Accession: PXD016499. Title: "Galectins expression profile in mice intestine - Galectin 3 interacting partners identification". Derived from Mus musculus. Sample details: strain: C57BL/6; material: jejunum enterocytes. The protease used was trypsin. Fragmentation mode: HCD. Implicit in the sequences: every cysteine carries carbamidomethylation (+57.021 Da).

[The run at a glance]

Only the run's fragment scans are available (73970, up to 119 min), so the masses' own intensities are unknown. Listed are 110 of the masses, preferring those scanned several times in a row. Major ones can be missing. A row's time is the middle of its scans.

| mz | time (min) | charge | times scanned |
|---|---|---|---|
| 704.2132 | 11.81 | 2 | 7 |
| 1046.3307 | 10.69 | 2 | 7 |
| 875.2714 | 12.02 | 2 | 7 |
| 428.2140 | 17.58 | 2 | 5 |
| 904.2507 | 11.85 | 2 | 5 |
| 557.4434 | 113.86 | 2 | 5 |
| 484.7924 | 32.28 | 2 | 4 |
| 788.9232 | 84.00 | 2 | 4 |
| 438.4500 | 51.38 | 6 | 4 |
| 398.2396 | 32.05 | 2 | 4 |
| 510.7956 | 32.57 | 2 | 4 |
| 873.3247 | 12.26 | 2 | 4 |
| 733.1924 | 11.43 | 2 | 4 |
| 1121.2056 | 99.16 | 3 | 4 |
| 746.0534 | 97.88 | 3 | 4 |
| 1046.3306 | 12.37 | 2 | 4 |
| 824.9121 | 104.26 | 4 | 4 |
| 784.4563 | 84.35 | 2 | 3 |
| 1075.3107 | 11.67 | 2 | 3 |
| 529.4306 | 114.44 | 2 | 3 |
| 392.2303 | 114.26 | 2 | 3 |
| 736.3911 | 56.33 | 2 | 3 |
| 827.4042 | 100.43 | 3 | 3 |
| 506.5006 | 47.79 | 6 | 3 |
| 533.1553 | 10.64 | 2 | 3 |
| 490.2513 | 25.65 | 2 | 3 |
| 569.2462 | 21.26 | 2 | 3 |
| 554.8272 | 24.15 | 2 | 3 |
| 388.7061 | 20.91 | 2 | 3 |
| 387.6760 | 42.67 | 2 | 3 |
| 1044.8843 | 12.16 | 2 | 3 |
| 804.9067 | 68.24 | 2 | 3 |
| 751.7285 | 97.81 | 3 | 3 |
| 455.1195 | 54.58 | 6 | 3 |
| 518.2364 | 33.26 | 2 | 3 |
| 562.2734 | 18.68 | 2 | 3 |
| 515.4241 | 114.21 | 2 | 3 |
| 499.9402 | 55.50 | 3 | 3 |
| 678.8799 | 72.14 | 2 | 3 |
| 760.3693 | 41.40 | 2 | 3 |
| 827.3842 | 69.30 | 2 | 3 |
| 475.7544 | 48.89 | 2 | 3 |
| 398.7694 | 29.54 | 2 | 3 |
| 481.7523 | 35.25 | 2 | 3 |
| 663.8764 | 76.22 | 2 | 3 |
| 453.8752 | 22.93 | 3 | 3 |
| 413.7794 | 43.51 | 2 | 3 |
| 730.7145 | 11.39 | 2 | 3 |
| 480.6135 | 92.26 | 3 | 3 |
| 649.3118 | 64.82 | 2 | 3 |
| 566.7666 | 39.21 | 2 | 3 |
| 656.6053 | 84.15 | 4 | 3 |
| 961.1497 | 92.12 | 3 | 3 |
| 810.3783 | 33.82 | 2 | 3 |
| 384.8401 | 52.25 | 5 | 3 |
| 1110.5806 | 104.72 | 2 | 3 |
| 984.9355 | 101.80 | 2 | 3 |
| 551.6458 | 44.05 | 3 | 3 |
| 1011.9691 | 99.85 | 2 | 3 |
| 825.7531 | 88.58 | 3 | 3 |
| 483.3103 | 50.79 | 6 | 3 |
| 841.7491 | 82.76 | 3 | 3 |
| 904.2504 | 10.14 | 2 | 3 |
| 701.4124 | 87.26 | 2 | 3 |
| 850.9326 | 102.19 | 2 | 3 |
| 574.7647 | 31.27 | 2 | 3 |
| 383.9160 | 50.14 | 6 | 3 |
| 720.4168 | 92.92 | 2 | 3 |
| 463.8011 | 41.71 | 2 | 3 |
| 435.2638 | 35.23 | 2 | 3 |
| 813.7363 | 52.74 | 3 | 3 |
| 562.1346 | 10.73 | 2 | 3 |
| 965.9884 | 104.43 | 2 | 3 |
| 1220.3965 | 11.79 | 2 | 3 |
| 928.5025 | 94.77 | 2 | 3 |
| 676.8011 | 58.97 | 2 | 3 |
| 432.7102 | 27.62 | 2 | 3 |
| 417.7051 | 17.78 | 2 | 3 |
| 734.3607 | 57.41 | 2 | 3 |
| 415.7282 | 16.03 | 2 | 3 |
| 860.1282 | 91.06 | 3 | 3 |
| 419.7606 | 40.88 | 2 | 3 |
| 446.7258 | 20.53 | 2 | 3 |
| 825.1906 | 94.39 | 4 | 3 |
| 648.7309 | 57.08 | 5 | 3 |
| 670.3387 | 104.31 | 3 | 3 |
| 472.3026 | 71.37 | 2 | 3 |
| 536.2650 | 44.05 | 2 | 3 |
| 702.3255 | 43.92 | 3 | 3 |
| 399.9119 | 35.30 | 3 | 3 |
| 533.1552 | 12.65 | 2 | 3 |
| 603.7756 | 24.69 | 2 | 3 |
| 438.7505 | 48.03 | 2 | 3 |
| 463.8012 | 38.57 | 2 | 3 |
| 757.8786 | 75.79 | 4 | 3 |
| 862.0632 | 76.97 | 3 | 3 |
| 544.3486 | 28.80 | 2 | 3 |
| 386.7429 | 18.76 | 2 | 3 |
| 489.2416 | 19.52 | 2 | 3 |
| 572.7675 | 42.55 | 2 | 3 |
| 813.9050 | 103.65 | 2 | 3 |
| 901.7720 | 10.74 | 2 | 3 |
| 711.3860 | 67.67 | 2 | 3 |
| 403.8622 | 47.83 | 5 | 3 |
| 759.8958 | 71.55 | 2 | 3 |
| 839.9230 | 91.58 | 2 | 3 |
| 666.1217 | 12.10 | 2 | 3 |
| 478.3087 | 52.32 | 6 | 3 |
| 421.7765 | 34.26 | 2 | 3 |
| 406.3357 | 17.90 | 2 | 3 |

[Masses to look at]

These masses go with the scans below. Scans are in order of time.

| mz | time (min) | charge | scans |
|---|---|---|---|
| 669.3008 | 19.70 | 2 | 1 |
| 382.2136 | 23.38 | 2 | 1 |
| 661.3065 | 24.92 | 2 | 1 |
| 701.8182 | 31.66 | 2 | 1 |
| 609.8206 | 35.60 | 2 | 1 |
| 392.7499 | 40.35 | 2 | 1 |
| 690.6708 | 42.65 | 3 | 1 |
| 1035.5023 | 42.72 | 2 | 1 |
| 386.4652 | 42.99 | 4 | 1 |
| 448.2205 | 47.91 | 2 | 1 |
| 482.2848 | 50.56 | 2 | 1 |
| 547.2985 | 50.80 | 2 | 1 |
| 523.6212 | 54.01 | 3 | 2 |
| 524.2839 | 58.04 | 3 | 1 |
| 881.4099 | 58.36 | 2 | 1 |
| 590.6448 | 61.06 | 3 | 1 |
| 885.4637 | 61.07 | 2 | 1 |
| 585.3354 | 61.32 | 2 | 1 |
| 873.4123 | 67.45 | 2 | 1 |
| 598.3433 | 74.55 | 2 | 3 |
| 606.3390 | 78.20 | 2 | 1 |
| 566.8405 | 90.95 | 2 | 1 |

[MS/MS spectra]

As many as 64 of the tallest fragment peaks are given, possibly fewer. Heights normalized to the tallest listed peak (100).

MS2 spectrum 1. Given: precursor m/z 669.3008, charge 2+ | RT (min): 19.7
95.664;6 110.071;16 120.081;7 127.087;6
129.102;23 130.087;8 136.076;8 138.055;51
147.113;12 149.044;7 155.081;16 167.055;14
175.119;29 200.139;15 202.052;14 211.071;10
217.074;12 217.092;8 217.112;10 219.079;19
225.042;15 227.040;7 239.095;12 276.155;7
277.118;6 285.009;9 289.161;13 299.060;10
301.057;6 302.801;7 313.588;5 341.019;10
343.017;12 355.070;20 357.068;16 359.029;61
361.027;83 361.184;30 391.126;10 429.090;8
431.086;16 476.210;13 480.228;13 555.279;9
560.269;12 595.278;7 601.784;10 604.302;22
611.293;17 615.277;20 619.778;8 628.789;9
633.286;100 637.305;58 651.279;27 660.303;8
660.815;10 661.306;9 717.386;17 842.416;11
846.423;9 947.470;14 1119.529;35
Possible sequences:
1) AM(+15.99)GDTEIKDGER | 0.99
Peak labels:
| m/z | ion |
|---|---|
| 155.081 | b2-CH4SO |
| 175.119 | y1 |
| 219.079 | b2 |
| 361.184 | y3 |
| 391.126 | b4 |
| 476.210 | y4 |
| 560.269 | y10++ |
| 604.302 | y5 |
| 637.305 | parent-CH4SO++ |
| 660.303 | parent-H2O++ |
| 717.386 | y6 |
| 846.423 | y7 |
| 947.470 | y8 |
| 1119.529 | y10 |

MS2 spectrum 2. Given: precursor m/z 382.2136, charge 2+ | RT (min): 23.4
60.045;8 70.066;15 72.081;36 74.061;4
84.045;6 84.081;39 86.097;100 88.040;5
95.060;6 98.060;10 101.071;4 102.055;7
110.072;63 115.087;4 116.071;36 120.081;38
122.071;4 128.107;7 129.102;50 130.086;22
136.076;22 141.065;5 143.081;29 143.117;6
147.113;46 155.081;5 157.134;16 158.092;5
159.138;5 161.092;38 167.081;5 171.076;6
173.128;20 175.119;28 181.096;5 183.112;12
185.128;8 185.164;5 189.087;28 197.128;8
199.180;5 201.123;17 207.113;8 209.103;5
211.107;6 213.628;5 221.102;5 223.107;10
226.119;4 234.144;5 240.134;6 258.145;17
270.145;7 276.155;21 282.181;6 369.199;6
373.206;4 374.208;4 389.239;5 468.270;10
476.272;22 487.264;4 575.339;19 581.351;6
Possible sequences:
1) STVSIEK | 0.98
Peak labels:
| m/z | ion |
|---|---|
| 60.045 | a1 |
| 72.081 | immonium V |
| 74.061 | immonium T |
| 84.045 | immonium E-H2O |
| 84.081 | immonium K-NH3 |
| 86.097 | immonium L/I |
| 102.055 | immonium E |
| 129.102 | y1-H2O |
| 130.086 | y1-NH3 |
| 147.113 | y1 |
| 161.092 | a2 |
| 171.076 | b2-H2O |
| 189.087 | b2 |
| 258.145 | y2-H2O |
| 270.145 | b3-H2O |
| 276.155 | y2 |
| 373.206 | parent-H2O++ |
| 389.239 | y3 |
| 476.272 | y4 |
| 575.339 | y5 |

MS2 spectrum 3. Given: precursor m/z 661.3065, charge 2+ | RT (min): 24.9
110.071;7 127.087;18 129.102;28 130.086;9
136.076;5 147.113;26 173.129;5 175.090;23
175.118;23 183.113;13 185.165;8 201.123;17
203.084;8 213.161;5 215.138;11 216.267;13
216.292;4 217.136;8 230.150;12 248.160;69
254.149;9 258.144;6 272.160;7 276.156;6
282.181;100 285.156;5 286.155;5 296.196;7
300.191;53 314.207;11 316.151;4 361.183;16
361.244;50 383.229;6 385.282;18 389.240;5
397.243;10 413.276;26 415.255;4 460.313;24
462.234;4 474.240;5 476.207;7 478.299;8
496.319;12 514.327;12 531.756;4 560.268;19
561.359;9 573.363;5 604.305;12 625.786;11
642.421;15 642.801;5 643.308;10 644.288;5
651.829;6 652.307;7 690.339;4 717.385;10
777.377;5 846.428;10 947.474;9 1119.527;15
Relative to scan 1, this peptide measures about 15.99 Da lighter. The peaks in common include that scan's y3, y4, y5, y6, y7, y8, y10 and y10++. Shifted by that mass: that scan's b2 to 203.084.
Possible sequences:
1) AMGDTEIKDGER | 0.99
Peak labels:
| m/z | ion |
|---|---|
| 175.090 | a2 |
| 175.118 | y1 |
| 203.084 | b2 |
| 286.155 | y2-H2O |
| 361.183 | y3 |
| 474.240 | y8++ |
| 476.207 | y4 |
| 531.756 | y9++ |
| 560.268 | y10++ |
| 604.305 | y5 |
| 625.786 | y11++ |
| 652.307 | parent-H2O++ |
| 717.385 | y6 |
| 846.428 | y7 |
| 947.474 | y8 |
| 1119.527 | y10 |

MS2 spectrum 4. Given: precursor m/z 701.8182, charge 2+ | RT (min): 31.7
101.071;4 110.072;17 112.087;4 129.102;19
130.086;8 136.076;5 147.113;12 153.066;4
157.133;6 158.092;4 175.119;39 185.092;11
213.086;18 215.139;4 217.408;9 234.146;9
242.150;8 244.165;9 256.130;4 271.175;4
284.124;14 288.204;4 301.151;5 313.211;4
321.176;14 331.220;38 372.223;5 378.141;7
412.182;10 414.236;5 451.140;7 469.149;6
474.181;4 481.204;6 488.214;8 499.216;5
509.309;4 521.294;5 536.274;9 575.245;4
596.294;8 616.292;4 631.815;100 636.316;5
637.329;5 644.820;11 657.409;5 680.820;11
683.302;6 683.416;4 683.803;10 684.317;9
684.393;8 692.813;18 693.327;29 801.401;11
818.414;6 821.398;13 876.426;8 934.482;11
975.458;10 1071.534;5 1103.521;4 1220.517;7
Possible sequences:
1) (+42.01)-ECHLNADTVSSK | 0.85
2) anything else | 0.15
Peak labels:
| m/z | ion |
|---|---|
| 110.072 | immonium H |
| 129.102 | y1-H2O |
| 130.086 | y1-NH3 |
| 147.113 | y1 |
| 234.146 | y2 |
| 321.176 | y3 |
| 451.140 | b3-H2O |
| 469.149 | b3 |
| 521.294 | y5 |
| 536.274 | y10++ |
| 616.292 | y11++ |
| 636.316 | y6 |
| 692.813 | parent-H2O++ |
| 821.398 | y8 |
| 934.482 | y9 |
| 1071.534 | y10 |

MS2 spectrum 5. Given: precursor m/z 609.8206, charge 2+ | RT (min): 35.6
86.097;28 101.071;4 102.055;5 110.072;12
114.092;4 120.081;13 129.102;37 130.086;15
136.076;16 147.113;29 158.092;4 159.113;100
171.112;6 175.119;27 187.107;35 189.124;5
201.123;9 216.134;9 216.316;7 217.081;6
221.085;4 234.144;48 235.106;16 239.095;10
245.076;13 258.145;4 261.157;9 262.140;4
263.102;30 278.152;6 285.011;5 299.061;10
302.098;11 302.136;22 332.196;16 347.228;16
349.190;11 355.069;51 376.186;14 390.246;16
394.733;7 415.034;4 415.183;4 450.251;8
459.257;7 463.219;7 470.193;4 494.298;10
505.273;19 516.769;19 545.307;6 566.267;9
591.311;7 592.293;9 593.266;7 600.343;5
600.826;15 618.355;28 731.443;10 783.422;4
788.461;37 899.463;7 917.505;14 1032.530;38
Possible sequences:
1) SVDEGLLDSKR | 0.99
Peak labels:
| m/z | ion |
|---|---|
| 86.097 | immonium L/I |
| 102.055 | immonium E |
| 158.092 | y1-NH3 |
| 159.113 | a2 |
| 171.112 | internal-GL |
| 175.119 | y1 |
| 187.107 | b2 |
| 216.134 | internal-SK |
| 217.081 | internal-DE-CO |
| 245.076 | internal-DE |
| 302.098 | internal-DEG |
| 302.136 | b3 |
| 390.246 | y3 |
| 394.733 | y7++ |
| 415.183 | internal-DEGL |
| 450.251 | y8-H2O++ |
| 459.257 | y8++ |
| 470.193 | b5-H2O |
| 505.273 | y4 |
| 516.769 | y9++ |
| 600.343 | y5-H2O |
| 618.355 | y5 |
| 731.443 | y6 |
| 788.461 | y7 |
| 917.505 | y8 |
| 1032.530 | y9 |

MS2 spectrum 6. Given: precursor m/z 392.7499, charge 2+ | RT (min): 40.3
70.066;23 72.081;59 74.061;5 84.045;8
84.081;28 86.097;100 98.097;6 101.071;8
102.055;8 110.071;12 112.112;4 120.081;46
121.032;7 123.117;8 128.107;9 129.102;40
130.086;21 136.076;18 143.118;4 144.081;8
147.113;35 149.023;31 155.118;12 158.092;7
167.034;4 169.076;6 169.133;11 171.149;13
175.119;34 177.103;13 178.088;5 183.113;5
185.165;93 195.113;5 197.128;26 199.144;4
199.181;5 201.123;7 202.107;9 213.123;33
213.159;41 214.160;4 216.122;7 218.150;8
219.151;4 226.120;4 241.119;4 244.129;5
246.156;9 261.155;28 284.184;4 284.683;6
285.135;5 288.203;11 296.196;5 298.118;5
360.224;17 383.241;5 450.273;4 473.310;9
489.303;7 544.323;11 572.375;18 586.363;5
Possible sequences:
1) (+26.02)-LGVATVAK | 0.45
2) anything else | 0.55
Peak labels:
| m/z | ion |
|---|---|
| 72.081 | immonium V |
| 74.061 | immonium T |
| 84.081 | immonium K-NH3 |
| 86.097 | immonium L/I |
| 112.112 | a1 |
| 129.102 | y1-H2O |
| 130.086 | y1-NH3 |
| 147.113 | y1 |
| 169.133 | a2 |
| 197.128 | b2 |
| 201.123 | y2-NH3 |
| 218.150 | y2 |
| 296.196 | b3 |
| 450.273 | b5-H2O |
| 489.303 | y5 |

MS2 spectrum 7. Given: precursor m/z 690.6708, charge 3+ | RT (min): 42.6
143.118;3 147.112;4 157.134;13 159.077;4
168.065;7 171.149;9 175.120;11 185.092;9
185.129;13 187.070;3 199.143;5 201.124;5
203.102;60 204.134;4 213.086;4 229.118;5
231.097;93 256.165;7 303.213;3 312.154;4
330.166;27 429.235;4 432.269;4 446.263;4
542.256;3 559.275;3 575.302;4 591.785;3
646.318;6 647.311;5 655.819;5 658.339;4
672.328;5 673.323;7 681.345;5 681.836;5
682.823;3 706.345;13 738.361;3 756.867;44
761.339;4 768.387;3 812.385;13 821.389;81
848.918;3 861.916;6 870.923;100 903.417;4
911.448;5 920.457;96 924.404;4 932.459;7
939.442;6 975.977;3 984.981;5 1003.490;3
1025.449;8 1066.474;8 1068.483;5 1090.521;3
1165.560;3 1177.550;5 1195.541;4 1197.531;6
Possible sequences:
1) TEVVETTQVYTEEETRR | 0.99
Peak labels:
| m/z | ion |
|---|---|
| 171.149 | internal-VV-CO |
| 175.120 | y1 |
| 199.143 | internal-VV |
| 201.124 | internal-EV-CO |
| 203.102 | a2 |
| 213.086 | b2-H2O |
| 229.118 | internal-EV |
| 231.097 | b2 |
| 312.154 | b3-H2O |
| 330.166 | b3 |
| 429.235 | b4 |
| 432.269 | y3 |
| 542.256 | y8++ |
| 591.785 | y9++ |
| 647.311 | y10-NH3++ |
| 655.819 | y10++ |
| 673.323 | y5-NH3 |
| 706.345 | y11++ |
| 756.867 | y12++ |
| 812.385 | y13-H2O++ |
| 821.389 | y13++ |
| 861.916 | y14-H2O++ |
| 870.923 | y14++ |
| 903.417 | y7-NH3 |
| 911.448 | y15-H2O++ |
| 939.442 | b16-H2O++ |
| 975.977 | y16-H2O++ |
| 984.981 | y16++ |
| 1066.474 | y8-NH3 |
Apparently also in the isolation window: ALEESNYELEGK/2 at m/z 691.33, with y1 147.112, b2 185.129, y2 204.134, y4 446.263, y5 575.302, y9 1068.483, y10 1197.531

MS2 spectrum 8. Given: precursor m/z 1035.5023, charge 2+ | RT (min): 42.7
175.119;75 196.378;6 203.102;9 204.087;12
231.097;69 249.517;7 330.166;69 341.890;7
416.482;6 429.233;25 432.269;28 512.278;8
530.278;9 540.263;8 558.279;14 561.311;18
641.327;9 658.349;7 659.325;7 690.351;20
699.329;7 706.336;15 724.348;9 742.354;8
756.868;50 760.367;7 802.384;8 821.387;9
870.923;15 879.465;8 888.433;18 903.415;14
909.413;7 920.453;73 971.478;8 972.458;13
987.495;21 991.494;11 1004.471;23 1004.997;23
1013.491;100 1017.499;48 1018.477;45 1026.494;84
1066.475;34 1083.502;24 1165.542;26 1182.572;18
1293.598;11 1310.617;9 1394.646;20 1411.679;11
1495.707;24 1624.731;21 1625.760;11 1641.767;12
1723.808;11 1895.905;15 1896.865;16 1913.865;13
The same neutral mass as scan 7, in a different charge state and at about the same time. Shared peaks include scan 7's b3, b4, y1, y3, y11++, y12++, y13++ and y14++.
Possible sequences:
1) TEVVETTQVYTEEETRR | 0.99
Peak labels:
| m/z | ion |
|---|---|
| 175.119 | y1 |
| 203.102 | a2 |
| 231.097 | b2 |
| 330.166 | b3 |
| 429.233 | b4 |
| 432.269 | y3 |
| 530.278 | a5 |
| 540.263 | b5-H2O |
| 558.279 | b5 |
| 561.311 | y4 |
| 659.325 | b6 |
| 690.351 | y5 |
| 706.336 | y11++ |
| 742.354 | b7-H2O |
| 756.868 | y12++ |
| 760.367 | b7 |
| 821.387 | y13++ |
| 870.923 | y14++ |
| 888.433 | b8 |
| 903.415 | y7-NH3 |
| 920.453 | y7 |
| 987.495 | b9 |
| 1026.494 | parent-H2O++ |
| 1066.475 | y8-NH3 |
| 1083.502 | y8 |
| 1165.542 | y9-NH3 |
| 1182.572 | y9 |
| 1293.598 | y10-NH3 |
| 1310.617 | y10 |
| 1394.646 | y11-NH3 |
| 1411.679 | y11 |
| 1495.707 | y12-NH3 |
| 1624.731 | y13-NH3 |
| 1641.767 | y13 |
| 1723.808 | y14-NH3 |
| 1895.905 | b16 |

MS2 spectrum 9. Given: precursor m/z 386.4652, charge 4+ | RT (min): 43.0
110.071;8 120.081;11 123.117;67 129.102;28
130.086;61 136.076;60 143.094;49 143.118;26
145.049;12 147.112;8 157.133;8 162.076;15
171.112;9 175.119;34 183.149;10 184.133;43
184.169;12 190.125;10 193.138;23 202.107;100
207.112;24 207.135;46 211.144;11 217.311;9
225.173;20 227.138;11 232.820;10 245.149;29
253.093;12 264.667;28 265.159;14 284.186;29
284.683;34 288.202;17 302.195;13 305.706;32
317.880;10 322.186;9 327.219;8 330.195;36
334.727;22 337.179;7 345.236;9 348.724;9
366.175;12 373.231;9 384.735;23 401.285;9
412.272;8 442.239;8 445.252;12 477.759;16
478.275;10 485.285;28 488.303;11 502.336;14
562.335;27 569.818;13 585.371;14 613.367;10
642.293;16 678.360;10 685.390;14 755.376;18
Possible sequences:
1) AYGLALAKLGHASDR | 0.90
Peak labels:
| m/z | ion |
|---|---|
| 110.071 | immonium H |
| 136.076 | immonium Y |
| 175.119 | y1 |
| 207.112 | a2 |
| 442.239 | y8++ |
| 477.759 | y9++ |
| 569.818 | y11++ |
| 642.293 | y6 |
| 755.376 | y7 |

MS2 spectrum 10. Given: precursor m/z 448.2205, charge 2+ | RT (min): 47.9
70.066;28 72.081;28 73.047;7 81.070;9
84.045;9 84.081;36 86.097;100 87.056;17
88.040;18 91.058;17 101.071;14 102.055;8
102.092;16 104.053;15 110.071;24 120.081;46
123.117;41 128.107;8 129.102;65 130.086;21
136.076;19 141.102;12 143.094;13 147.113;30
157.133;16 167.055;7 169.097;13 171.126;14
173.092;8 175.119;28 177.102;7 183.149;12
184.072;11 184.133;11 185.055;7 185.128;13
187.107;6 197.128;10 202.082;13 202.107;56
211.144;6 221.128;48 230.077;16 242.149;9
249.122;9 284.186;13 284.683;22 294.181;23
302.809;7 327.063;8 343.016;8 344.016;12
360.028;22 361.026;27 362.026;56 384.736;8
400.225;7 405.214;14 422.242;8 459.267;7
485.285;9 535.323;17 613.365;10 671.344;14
Possible sequences:
1) NDMLQFK | 0.99
Peak labels:
| m/z | ion |
|---|---|
| 84.045 | immonium Q-NH3 |
| 84.081 | immonium K-NH3 |
| 86.097 | immonium L/I |
| 87.056 | a1 |
| 88.040 | immonium D |
| 101.071 | immonium Q |
| 104.053 | immonium M |
| 120.081 | immonium F |
| 129.102 | y1-H2O |
| 130.086 | y1-NH3 |
| 147.113 | y1 |
| 202.082 | a2 |
| 230.077 | b2 |
| 294.181 | y2 |
| 405.214 | y3-NH3 |
| 422.242 | y3 |
| 535.323 | y4 |

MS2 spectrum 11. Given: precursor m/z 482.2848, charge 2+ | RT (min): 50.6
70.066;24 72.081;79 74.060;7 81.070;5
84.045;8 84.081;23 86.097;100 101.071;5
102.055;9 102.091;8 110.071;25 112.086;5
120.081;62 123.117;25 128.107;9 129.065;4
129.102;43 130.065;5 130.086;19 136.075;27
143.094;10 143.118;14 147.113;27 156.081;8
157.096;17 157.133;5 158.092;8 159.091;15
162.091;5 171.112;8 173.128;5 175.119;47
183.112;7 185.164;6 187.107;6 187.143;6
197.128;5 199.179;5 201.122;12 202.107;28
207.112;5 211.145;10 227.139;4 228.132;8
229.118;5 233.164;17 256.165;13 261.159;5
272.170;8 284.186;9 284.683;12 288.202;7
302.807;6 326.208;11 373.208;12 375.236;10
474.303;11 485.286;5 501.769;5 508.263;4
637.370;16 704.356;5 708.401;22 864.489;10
Possible sequences:
1) VGVAYVSIR | 0.99
Peak labels:
| m/z | ion |
|---|---|
| 72.081 | immonium V |
| 86.097 | immonium L/I |
| 112.086 | immonium R-NH3 |
| 129.102 | a2 |
| 136.075 | immonium Y |
| 143.118 | internal-VA-CO |
| 157.096 | b2 |
| 158.092 | y1-NH3 |
| 171.112 | internal-VA |
| 173.128 | internal-SI-CO |
| 175.119 | y1 |
| 183.112 | internal-SI-H2O |
| 187.107 | internal-VS |
| 201.122 | internal-SI |
| 228.132 | internal-GVA |
| 256.165 | b3 |
| 288.202 | y2 |
| 375.236 | y3 |
| 474.303 | y4 |
| 637.370 | y5 |
| 708.401 | y6 |
| 864.489 | y8 |

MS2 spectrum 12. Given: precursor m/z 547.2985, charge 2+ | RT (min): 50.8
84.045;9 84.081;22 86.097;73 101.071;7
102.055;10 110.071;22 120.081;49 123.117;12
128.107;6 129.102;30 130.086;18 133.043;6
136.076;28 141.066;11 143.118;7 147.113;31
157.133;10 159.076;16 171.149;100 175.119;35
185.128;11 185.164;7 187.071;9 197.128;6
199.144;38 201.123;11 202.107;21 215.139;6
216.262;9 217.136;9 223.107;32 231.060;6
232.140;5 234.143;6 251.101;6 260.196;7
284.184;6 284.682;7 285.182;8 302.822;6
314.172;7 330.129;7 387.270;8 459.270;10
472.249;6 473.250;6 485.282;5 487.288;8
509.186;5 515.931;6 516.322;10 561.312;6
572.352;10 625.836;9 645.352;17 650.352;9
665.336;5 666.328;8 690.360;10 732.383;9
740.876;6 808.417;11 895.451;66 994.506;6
Possible sequences:
1) VVSYEEIVR | 0.99
Peak labels:
| m/z | ion |
|---|---|
| 84.045 | immonium E-H2O |
| 86.097 | immonium L/I |
| 102.055 | immonium E |
| 136.076 | immonium Y |
| 171.149 | a2 |
| 175.119 | y1 |
| 199.144 | b2 |
| 223.107 | internal-SY-CO |
| 251.101 | internal-SY |
| 314.172 | y5-H2O++ |
| 387.270 | y3 |
| 509.186 | internal-SYEE |
| 645.352 | y5 |
| 808.417 | y6 |
| 895.451 | y7 |

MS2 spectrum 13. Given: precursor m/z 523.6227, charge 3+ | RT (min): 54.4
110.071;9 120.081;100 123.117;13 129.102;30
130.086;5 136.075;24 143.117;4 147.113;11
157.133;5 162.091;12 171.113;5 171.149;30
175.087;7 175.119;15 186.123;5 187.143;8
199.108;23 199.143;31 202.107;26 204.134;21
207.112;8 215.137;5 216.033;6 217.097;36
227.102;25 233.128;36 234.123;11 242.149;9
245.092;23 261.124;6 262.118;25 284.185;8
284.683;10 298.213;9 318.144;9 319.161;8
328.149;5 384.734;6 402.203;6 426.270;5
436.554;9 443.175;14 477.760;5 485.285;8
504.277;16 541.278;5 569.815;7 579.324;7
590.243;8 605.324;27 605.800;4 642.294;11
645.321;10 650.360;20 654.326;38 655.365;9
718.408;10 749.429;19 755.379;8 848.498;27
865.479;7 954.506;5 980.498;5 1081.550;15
Relative to scan 9, this peptide measures about 26.01 Da heavier. Shared peaks include scan 9's y1, y6, y7, y9++ and y11++.
Possible sequences:
1) (+26.02)-AYGLALAKLGHASDR | 0.65
2) anything else | 0.35
Peak labels:
| m/z | ion |
|---|---|
| 110.071 | immonium H |
| 136.075 | immonium Y |
| 175.119 | y1 |
| 233.128 | a2 |
| 261.124 | b2 |
| 318.144 | b3 |
| 477.760 | y9++ |
| 569.815 | y11++ |
| 642.294 | y6 |
| 755.379 | y7 |
| 954.506 | y9 |

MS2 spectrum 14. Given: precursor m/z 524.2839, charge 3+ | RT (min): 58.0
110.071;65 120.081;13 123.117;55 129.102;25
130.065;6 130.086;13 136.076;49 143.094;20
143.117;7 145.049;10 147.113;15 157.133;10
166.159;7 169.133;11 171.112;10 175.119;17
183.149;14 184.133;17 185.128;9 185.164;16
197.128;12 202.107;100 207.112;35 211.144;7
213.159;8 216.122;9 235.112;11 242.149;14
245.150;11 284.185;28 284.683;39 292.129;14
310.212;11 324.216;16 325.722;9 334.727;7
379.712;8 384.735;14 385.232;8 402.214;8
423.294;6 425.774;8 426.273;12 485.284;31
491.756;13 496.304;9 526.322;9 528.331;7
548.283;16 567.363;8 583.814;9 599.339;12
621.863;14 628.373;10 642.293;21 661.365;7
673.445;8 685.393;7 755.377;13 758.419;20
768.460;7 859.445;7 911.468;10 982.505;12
Compared with scan 9, this peptide measures about 28.00 Da heavier. Recurring here: scan 9's y1, y6 and y7. Moved by the same mass, divided by the ion's charge: that scan's y9++ to 491.756, y11++ to 583.814.
Possible sequences:
1) AYGLALAK(+27.99)LGHASDR | 0.75
2) anything else | 0.25
Peak labels:
| m/z | ion |
|---|---|
| 110.071 | immonium H |
| 136.076 | immonium Y |
| 175.119 | y1 |
| 207.112 | a2 |
| 242.149 | internal-GLA |
| 292.129 | b3 |
| 491.756 | y9++ |
| 583.814 | y11++ |
| 642.293 | y6 |
| 755.377 | y7 |
| 911.468 | y8 |
| 982.505 | y9 |

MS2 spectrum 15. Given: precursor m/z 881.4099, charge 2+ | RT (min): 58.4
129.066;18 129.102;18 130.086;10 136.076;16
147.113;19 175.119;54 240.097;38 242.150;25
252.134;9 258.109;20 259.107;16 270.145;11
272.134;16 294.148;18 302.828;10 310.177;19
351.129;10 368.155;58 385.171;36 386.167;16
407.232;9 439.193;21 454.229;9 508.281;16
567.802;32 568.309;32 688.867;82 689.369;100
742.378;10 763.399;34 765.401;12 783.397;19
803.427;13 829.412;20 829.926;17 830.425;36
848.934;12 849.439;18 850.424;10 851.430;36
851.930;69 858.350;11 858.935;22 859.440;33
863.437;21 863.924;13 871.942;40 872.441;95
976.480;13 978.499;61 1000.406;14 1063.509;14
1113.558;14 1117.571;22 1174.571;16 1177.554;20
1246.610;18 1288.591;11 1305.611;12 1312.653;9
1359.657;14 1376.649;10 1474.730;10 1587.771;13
Possible sequences:
1) EQQAQNSFSSFTLM(+15.99)K | 0.99
Peak labels:
| m/z | ion |
|---|---|
| 129.102 | y1-H2O |
| 130.086 | y1-NH3 |
| 147.113 | y1 |
| 240.097 | b2-H2O |
| 258.109 | b2 |
| 294.148 | y2 |
| 368.155 | b3-H2O |
| 386.167 | b3 |
| 407.232 | y3 |
| 439.193 | b4-H2O |
| 508.281 | y4 |
| 742.378 | y6 |
| 829.412 | y7 |
| 976.480 | y8 |
| 1063.509 | y9 |
| 1113.558 | y10-CH4SO |
| 1177.554 | y10 |
| 1288.591 | y11-NH3 |
| 1305.611 | y11 |
| 1312.653 | y12-CH4SO |
| 1376.649 | y12 |

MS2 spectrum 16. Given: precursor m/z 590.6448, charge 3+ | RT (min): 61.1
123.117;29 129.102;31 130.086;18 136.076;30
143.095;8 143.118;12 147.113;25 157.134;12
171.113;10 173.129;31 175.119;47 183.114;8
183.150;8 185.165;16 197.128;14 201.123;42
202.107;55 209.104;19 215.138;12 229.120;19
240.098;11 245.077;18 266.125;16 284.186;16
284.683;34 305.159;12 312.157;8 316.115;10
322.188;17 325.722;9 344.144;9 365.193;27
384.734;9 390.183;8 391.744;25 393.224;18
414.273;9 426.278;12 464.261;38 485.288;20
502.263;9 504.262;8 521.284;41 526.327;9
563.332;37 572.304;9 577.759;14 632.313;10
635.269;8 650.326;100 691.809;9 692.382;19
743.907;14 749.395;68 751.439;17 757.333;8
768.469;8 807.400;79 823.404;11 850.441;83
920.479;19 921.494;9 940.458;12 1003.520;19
Possible sequences:
1) AHGVVVEDITVEQAFR | 0.99
Peak labels:
| m/z | ion |
|---|---|
| 173.129 | internal-TV-CO |
| 175.119 | y1 |
| 183.114 | internal-TV-H2O |
| 197.128 | internal-IT-H2O |
| 201.123 | internal-TV |
| 209.104 | b2 |
| 215.138 | internal-IT |
| 229.120 | internal-VE |
| 245.077 | internal-ED |
| 266.125 | b3 |
| 305.159 | y2-NH3 |
| 322.188 | y2 |
| 344.144 | internal-VED |
| 365.193 | b4 |
| 393.224 | y3 |
| 464.261 | b5 |
| 502.263 | b10-H2O++ |
| 504.262 | y4-NH3 |
| 521.284 | y4 |
| 563.332 | b6 |
| 632.313 | y5-H2O |
| 650.326 | y5 |
| 749.395 | y6 |
| 807.400 | b8 |
| 850.441 | y7 |
| 920.479 | b9 |
| 1003.520 | b10-H2O |

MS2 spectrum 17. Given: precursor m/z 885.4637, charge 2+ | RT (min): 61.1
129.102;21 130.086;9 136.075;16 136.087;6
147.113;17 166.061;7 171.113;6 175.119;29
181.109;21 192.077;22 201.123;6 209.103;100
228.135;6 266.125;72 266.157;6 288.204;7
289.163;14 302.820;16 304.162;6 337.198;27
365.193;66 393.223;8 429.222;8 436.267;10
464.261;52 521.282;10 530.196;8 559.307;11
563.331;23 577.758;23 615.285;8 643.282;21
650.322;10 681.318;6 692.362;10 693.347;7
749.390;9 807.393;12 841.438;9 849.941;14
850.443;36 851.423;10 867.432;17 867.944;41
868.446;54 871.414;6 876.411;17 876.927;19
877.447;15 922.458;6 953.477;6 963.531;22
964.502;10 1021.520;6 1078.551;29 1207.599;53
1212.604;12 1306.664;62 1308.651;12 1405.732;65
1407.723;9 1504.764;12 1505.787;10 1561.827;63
The same neutral mass as scan 16, in a different charge state and at about the same time. Recurring here: scan 16's b6, b8, y1, y3, y4, y5, y6 and y7.
Possible sequences:
1) AHGVVVEDITVEQAFR | 0.99
Peak labels:
| m/z | ion |
|---|---|
| 175.119 | y1 |
| 181.109 | a2 |
| 201.123 | internal-TV |
| 209.103 | b2 |
| 266.125 | b3 |
| 337.198 | a4 |
| 365.193 | b4 |
| 393.223 | y3 |
| 436.267 | a5 |
| 464.261 | b5 |
| 521.282 | y4 |
| 563.331 | b6 |
| 650.322 | y5 |
| 692.362 | b7 |
| 749.390 | y6 |
| 807.393 | b8 |
| 841.438 | y15-NH3++ |
| 849.941 | y15++ |
| 850.443 | y7 |
| 963.531 | y8 |
| 1021.520 | b10 |
| 1078.551 | y9 |
| 1207.599 | y10 |
| 1306.664 | y11 |
| 1405.732 | y12 |
| 1561.827 | y14 |

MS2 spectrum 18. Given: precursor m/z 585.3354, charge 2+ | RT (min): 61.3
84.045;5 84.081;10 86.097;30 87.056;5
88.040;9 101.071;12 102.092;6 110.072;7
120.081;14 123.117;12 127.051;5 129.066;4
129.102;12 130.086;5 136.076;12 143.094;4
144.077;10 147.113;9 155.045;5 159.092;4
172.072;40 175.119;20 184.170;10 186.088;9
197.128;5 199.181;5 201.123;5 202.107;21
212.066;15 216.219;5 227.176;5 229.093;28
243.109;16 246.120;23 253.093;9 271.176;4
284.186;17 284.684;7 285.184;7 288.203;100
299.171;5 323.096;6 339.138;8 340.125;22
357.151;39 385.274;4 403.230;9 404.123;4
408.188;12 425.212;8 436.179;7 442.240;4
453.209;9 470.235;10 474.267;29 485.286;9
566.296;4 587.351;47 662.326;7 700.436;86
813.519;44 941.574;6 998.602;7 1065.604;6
Possible sequences:
1) NGGQILIADLR | 0.99
Peak labels:
| m/z | ion |
|---|---|
| 84.045 | immonium Q-NH3 |
| 86.097 | immonium L/I |
| 87.056 | a1 |
| 88.040 | immonium D |
| 101.071 | immonium Q |
| 144.077 | a2 |
| 155.045 | b2-NH3 |
| 172.072 | b2 |
| 175.119 | y1 |
| 186.088 | internal-GQ |
| 199.181 | internal-IL-CO |
| 212.066 | b3-NH3 |
| 227.176 | internal-IL |
| 229.093 | b3 |
| 243.109 | internal-GGQ |
| 271.176 | y2-NH3 |
| 288.203 | y2 |
| 299.171 | internal-GQI |
| 339.138 | b4-H2O |
| 340.125 | b4-NH3 |
| 357.151 | b4 |
| 403.230 | y3 |
| 442.240 | a5 |
| 453.209 | b5-NH3 |
| 470.235 | b5 |
| 474.267 | y4 |
| 566.296 | b6-NH3 |
| 587.351 | y5 |
| 700.436 | y6 |
| 813.519 | y7 |
| 941.574 | y8 |
| 998.602 | y9 |

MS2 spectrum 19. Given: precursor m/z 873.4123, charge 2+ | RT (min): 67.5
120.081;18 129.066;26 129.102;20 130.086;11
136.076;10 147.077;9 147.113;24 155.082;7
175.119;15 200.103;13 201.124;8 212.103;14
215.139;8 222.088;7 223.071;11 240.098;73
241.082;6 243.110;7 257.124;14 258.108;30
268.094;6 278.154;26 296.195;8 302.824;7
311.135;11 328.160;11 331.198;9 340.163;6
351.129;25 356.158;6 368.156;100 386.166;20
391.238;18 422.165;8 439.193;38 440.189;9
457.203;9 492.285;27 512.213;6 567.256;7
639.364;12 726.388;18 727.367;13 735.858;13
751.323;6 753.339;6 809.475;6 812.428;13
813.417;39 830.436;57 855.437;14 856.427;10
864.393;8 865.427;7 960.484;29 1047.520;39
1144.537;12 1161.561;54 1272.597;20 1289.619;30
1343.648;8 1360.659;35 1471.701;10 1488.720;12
Compared with scan 15, this peptide measures about 16.00 Da lighter. Recurring here: that scan's b2, b3 and y1. Moved by the same mass: scan 15's y2 to 278.154, y3 to 391.238, y4 to 492.285, y6 to 726.388, y7 to 813.417.
Possible sequences:
1) EQQAQNSFSSFTLMK | 0.99
Peak labels:
| m/z | ion |
|---|---|
| 120.081 | immonium F |
| 129.102 | y1-H2O |
| 130.086 | y1-NH3 |
| 147.113 | y1 |
| 200.103 | internal-QA |
| 215.139 | internal-TL |
| 240.098 | b2-H2O |
| 241.082 | b2-NH3 |
| 243.110 | internal-QN |
| 257.124 | internal-QQ |
| 258.108 | b2 |
| 278.154 | y2 |
| 328.160 | internal-QQA |
| 368.156 | b3-H2O |
| 386.166 | b3 |
| 391.238 | y3 |
| 439.193 | b4-H2O |
| 457.203 | b4 |
| 492.285 | y4 |
| 567.256 | b5-H2O |
| 726.388 | y6 |
| 735.858 | y13-H2O++ |
| 813.417 | y7 |
| 960.484 | y8 |
| 1047.520 | y9 |
| 1144.537 | y10-NH3 |
| 1161.561 | y10 |
| 1272.597 | y11-NH3 |
| 1289.619 | y11 |
| 1360.659 | y12 |
| 1471.701 | y13-NH3 |
| 1488.720 | y13 |

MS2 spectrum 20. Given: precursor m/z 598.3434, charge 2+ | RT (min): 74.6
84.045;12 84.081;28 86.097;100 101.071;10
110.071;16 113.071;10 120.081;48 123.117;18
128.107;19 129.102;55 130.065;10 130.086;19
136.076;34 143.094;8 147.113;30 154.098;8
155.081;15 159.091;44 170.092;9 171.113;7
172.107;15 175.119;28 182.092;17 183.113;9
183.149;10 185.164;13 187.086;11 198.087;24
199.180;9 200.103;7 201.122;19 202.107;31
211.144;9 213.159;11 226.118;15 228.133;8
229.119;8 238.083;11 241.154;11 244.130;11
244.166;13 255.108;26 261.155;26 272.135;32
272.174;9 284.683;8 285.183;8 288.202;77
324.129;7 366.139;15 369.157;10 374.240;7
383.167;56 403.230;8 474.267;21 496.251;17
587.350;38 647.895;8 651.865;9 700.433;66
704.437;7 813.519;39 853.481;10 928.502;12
Compared with scan 18, this peptide measures about 26.02 Da heavier. Shared peaks include that scan's y1, y2, y3, y4, y5, y6 and y7. Moved by the same mass: that scan's b2 to 198.087, b3 to 255.108, b4 to 383.167, b5 to 496.251.
Possible sequences:
1) (+26.02)-NGGQILIADLR | 0.85
2) anything else | 0.15
Peak labels:
| m/z | ion |
|---|---|
| 84.045 | immonium Q-NH3 |
| 86.097 | immonium L/I |
| 101.071 | immonium Q |
| 113.071 | a1 |
| 170.092 | a2 |
| 175.119 | y1 |
| 198.087 | b2 |
| 201.122 | internal-DL-CO |
| 229.119 | internal-DL |
| 238.083 | b3-NH3 |
| 255.108 | b3 |
| 288.202 | y2 |
| 366.139 | b4-NH3 |
| 383.167 | b4 |
| 403.230 | y3 |
| 474.267 | y4 |
| 496.251 | b5 |
| 587.350 | y5 |
| 700.433 | y6 |
| 813.519 | y7 |

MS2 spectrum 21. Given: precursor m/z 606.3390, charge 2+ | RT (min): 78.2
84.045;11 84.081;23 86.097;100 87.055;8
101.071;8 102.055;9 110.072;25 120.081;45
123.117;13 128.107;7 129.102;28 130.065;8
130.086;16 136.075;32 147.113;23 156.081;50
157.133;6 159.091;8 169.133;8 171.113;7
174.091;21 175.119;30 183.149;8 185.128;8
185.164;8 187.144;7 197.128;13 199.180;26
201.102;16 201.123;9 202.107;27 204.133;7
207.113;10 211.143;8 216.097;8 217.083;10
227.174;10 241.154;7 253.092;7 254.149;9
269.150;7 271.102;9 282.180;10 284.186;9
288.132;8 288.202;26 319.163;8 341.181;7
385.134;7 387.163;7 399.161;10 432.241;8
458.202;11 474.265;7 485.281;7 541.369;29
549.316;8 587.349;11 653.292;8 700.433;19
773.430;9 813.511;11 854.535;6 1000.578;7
Compared with scan 18, this peptide measures about 42.01 Da heavier. Recurring here: scan 18's y1, y2, y4, y5, y6 and y7. Moved by the same mass: that scan's b3 to 271.102, b4 to 399.161.
Possible sequences:
1) (+42.01)-NGGQILIADLR | 0.75
2) anything else | 0.25
Peak labels:
| m/z | ion |
|---|---|
| 84.045 | immonium Q-NH3 |
| 86.097 | immonium L/I |
| 87.055 | immonium N |
| 101.071 | immonium Q |
| 175.119 | y1 |
| 253.092 | b3-H2O |
| 271.102 | b3 |
| 288.202 | y2 |
| 399.161 | b4 |
| 474.265 | y4 |
| 587.349 | y5 |
| 700.433 | y6 |
| 813.511 | y7 |

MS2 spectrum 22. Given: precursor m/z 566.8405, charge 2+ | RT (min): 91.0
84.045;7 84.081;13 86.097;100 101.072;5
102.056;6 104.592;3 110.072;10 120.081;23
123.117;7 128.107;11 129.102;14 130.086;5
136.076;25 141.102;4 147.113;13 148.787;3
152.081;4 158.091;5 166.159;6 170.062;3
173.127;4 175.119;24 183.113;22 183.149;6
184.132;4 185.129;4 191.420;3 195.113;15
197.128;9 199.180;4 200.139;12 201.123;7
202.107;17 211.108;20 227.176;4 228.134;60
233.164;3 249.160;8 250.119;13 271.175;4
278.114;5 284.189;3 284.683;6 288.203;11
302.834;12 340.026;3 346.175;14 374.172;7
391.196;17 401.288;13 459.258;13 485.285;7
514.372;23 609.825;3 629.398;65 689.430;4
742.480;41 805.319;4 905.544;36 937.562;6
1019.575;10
Possible sequences:
1) LNYLDILLR | 0.99
Peak labels:
| m/z | ion |
|---|---|
| 86.097 | immonium L/I |
| 136.076 | immonium Y |
| 158.091 | y1-NH3 |
| 175.119 | y1 |
| 199.180 | internal-IL-CO |
| 200.139 | a2 |
| 211.108 | b2-NH3 |
| 227.176 | internal-IL |
| 228.134 | b2 |
| 250.119 | internal-NY-CO |
| 271.175 | y2-NH3 |
| 278.114 | internal-NY |
| 288.203 | y2 |
| 374.172 | b3-NH3 |
| 391.196 | b3 |
| 401.288 | y3 |
| 514.372 | y4 |
| 629.398 | y5 |
| 742.480 | y6 |
| 905.544 | y7 |

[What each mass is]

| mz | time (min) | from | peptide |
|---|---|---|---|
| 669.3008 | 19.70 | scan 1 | AM(+15.99)GDTEIKDGER |
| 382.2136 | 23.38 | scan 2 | STVSIEK |
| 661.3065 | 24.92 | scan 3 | AMGDTEIKDGER |
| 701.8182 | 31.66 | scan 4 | (+42.01)-ECHLNADTVSSK |
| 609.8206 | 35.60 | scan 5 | SVDEGLLDSKR |
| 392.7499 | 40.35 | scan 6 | (+26.02)-LGVATVAK (only a guess) |
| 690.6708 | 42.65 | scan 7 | TEVVETTQVYTEEETRR |
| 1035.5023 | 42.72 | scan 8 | TEVVETTQVYTEEETRR |
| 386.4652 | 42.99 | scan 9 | AYGLALAKLGHASDR |
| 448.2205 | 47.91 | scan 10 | NDMLQFK |
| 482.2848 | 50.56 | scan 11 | VGVAYVSIR |
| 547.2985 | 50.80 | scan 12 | VVSYEEIVR |
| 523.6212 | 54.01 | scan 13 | (+26.02)-AYGLALAKLGHASDR (uncertain) |
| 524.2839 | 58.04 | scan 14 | AYGLALAK(+27.99)LGHASDR (uncertain) |
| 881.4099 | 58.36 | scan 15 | EQQAQNSFSSFTLM(+15.99)K |
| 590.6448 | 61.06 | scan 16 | AHGVVVEDITVEQAFR |
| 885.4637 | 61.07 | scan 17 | AHGVVVEDITVEQAFR |
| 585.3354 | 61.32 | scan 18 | NGGQILIADLR |
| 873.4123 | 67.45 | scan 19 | EQQAQNSFSSFTLMK |
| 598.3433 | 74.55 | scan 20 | (+26.02)-NGGQILIADLR |
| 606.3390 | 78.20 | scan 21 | (+42.01)-NGGQILIADLR (uncertain) |
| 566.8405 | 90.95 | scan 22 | LNYLDILLR |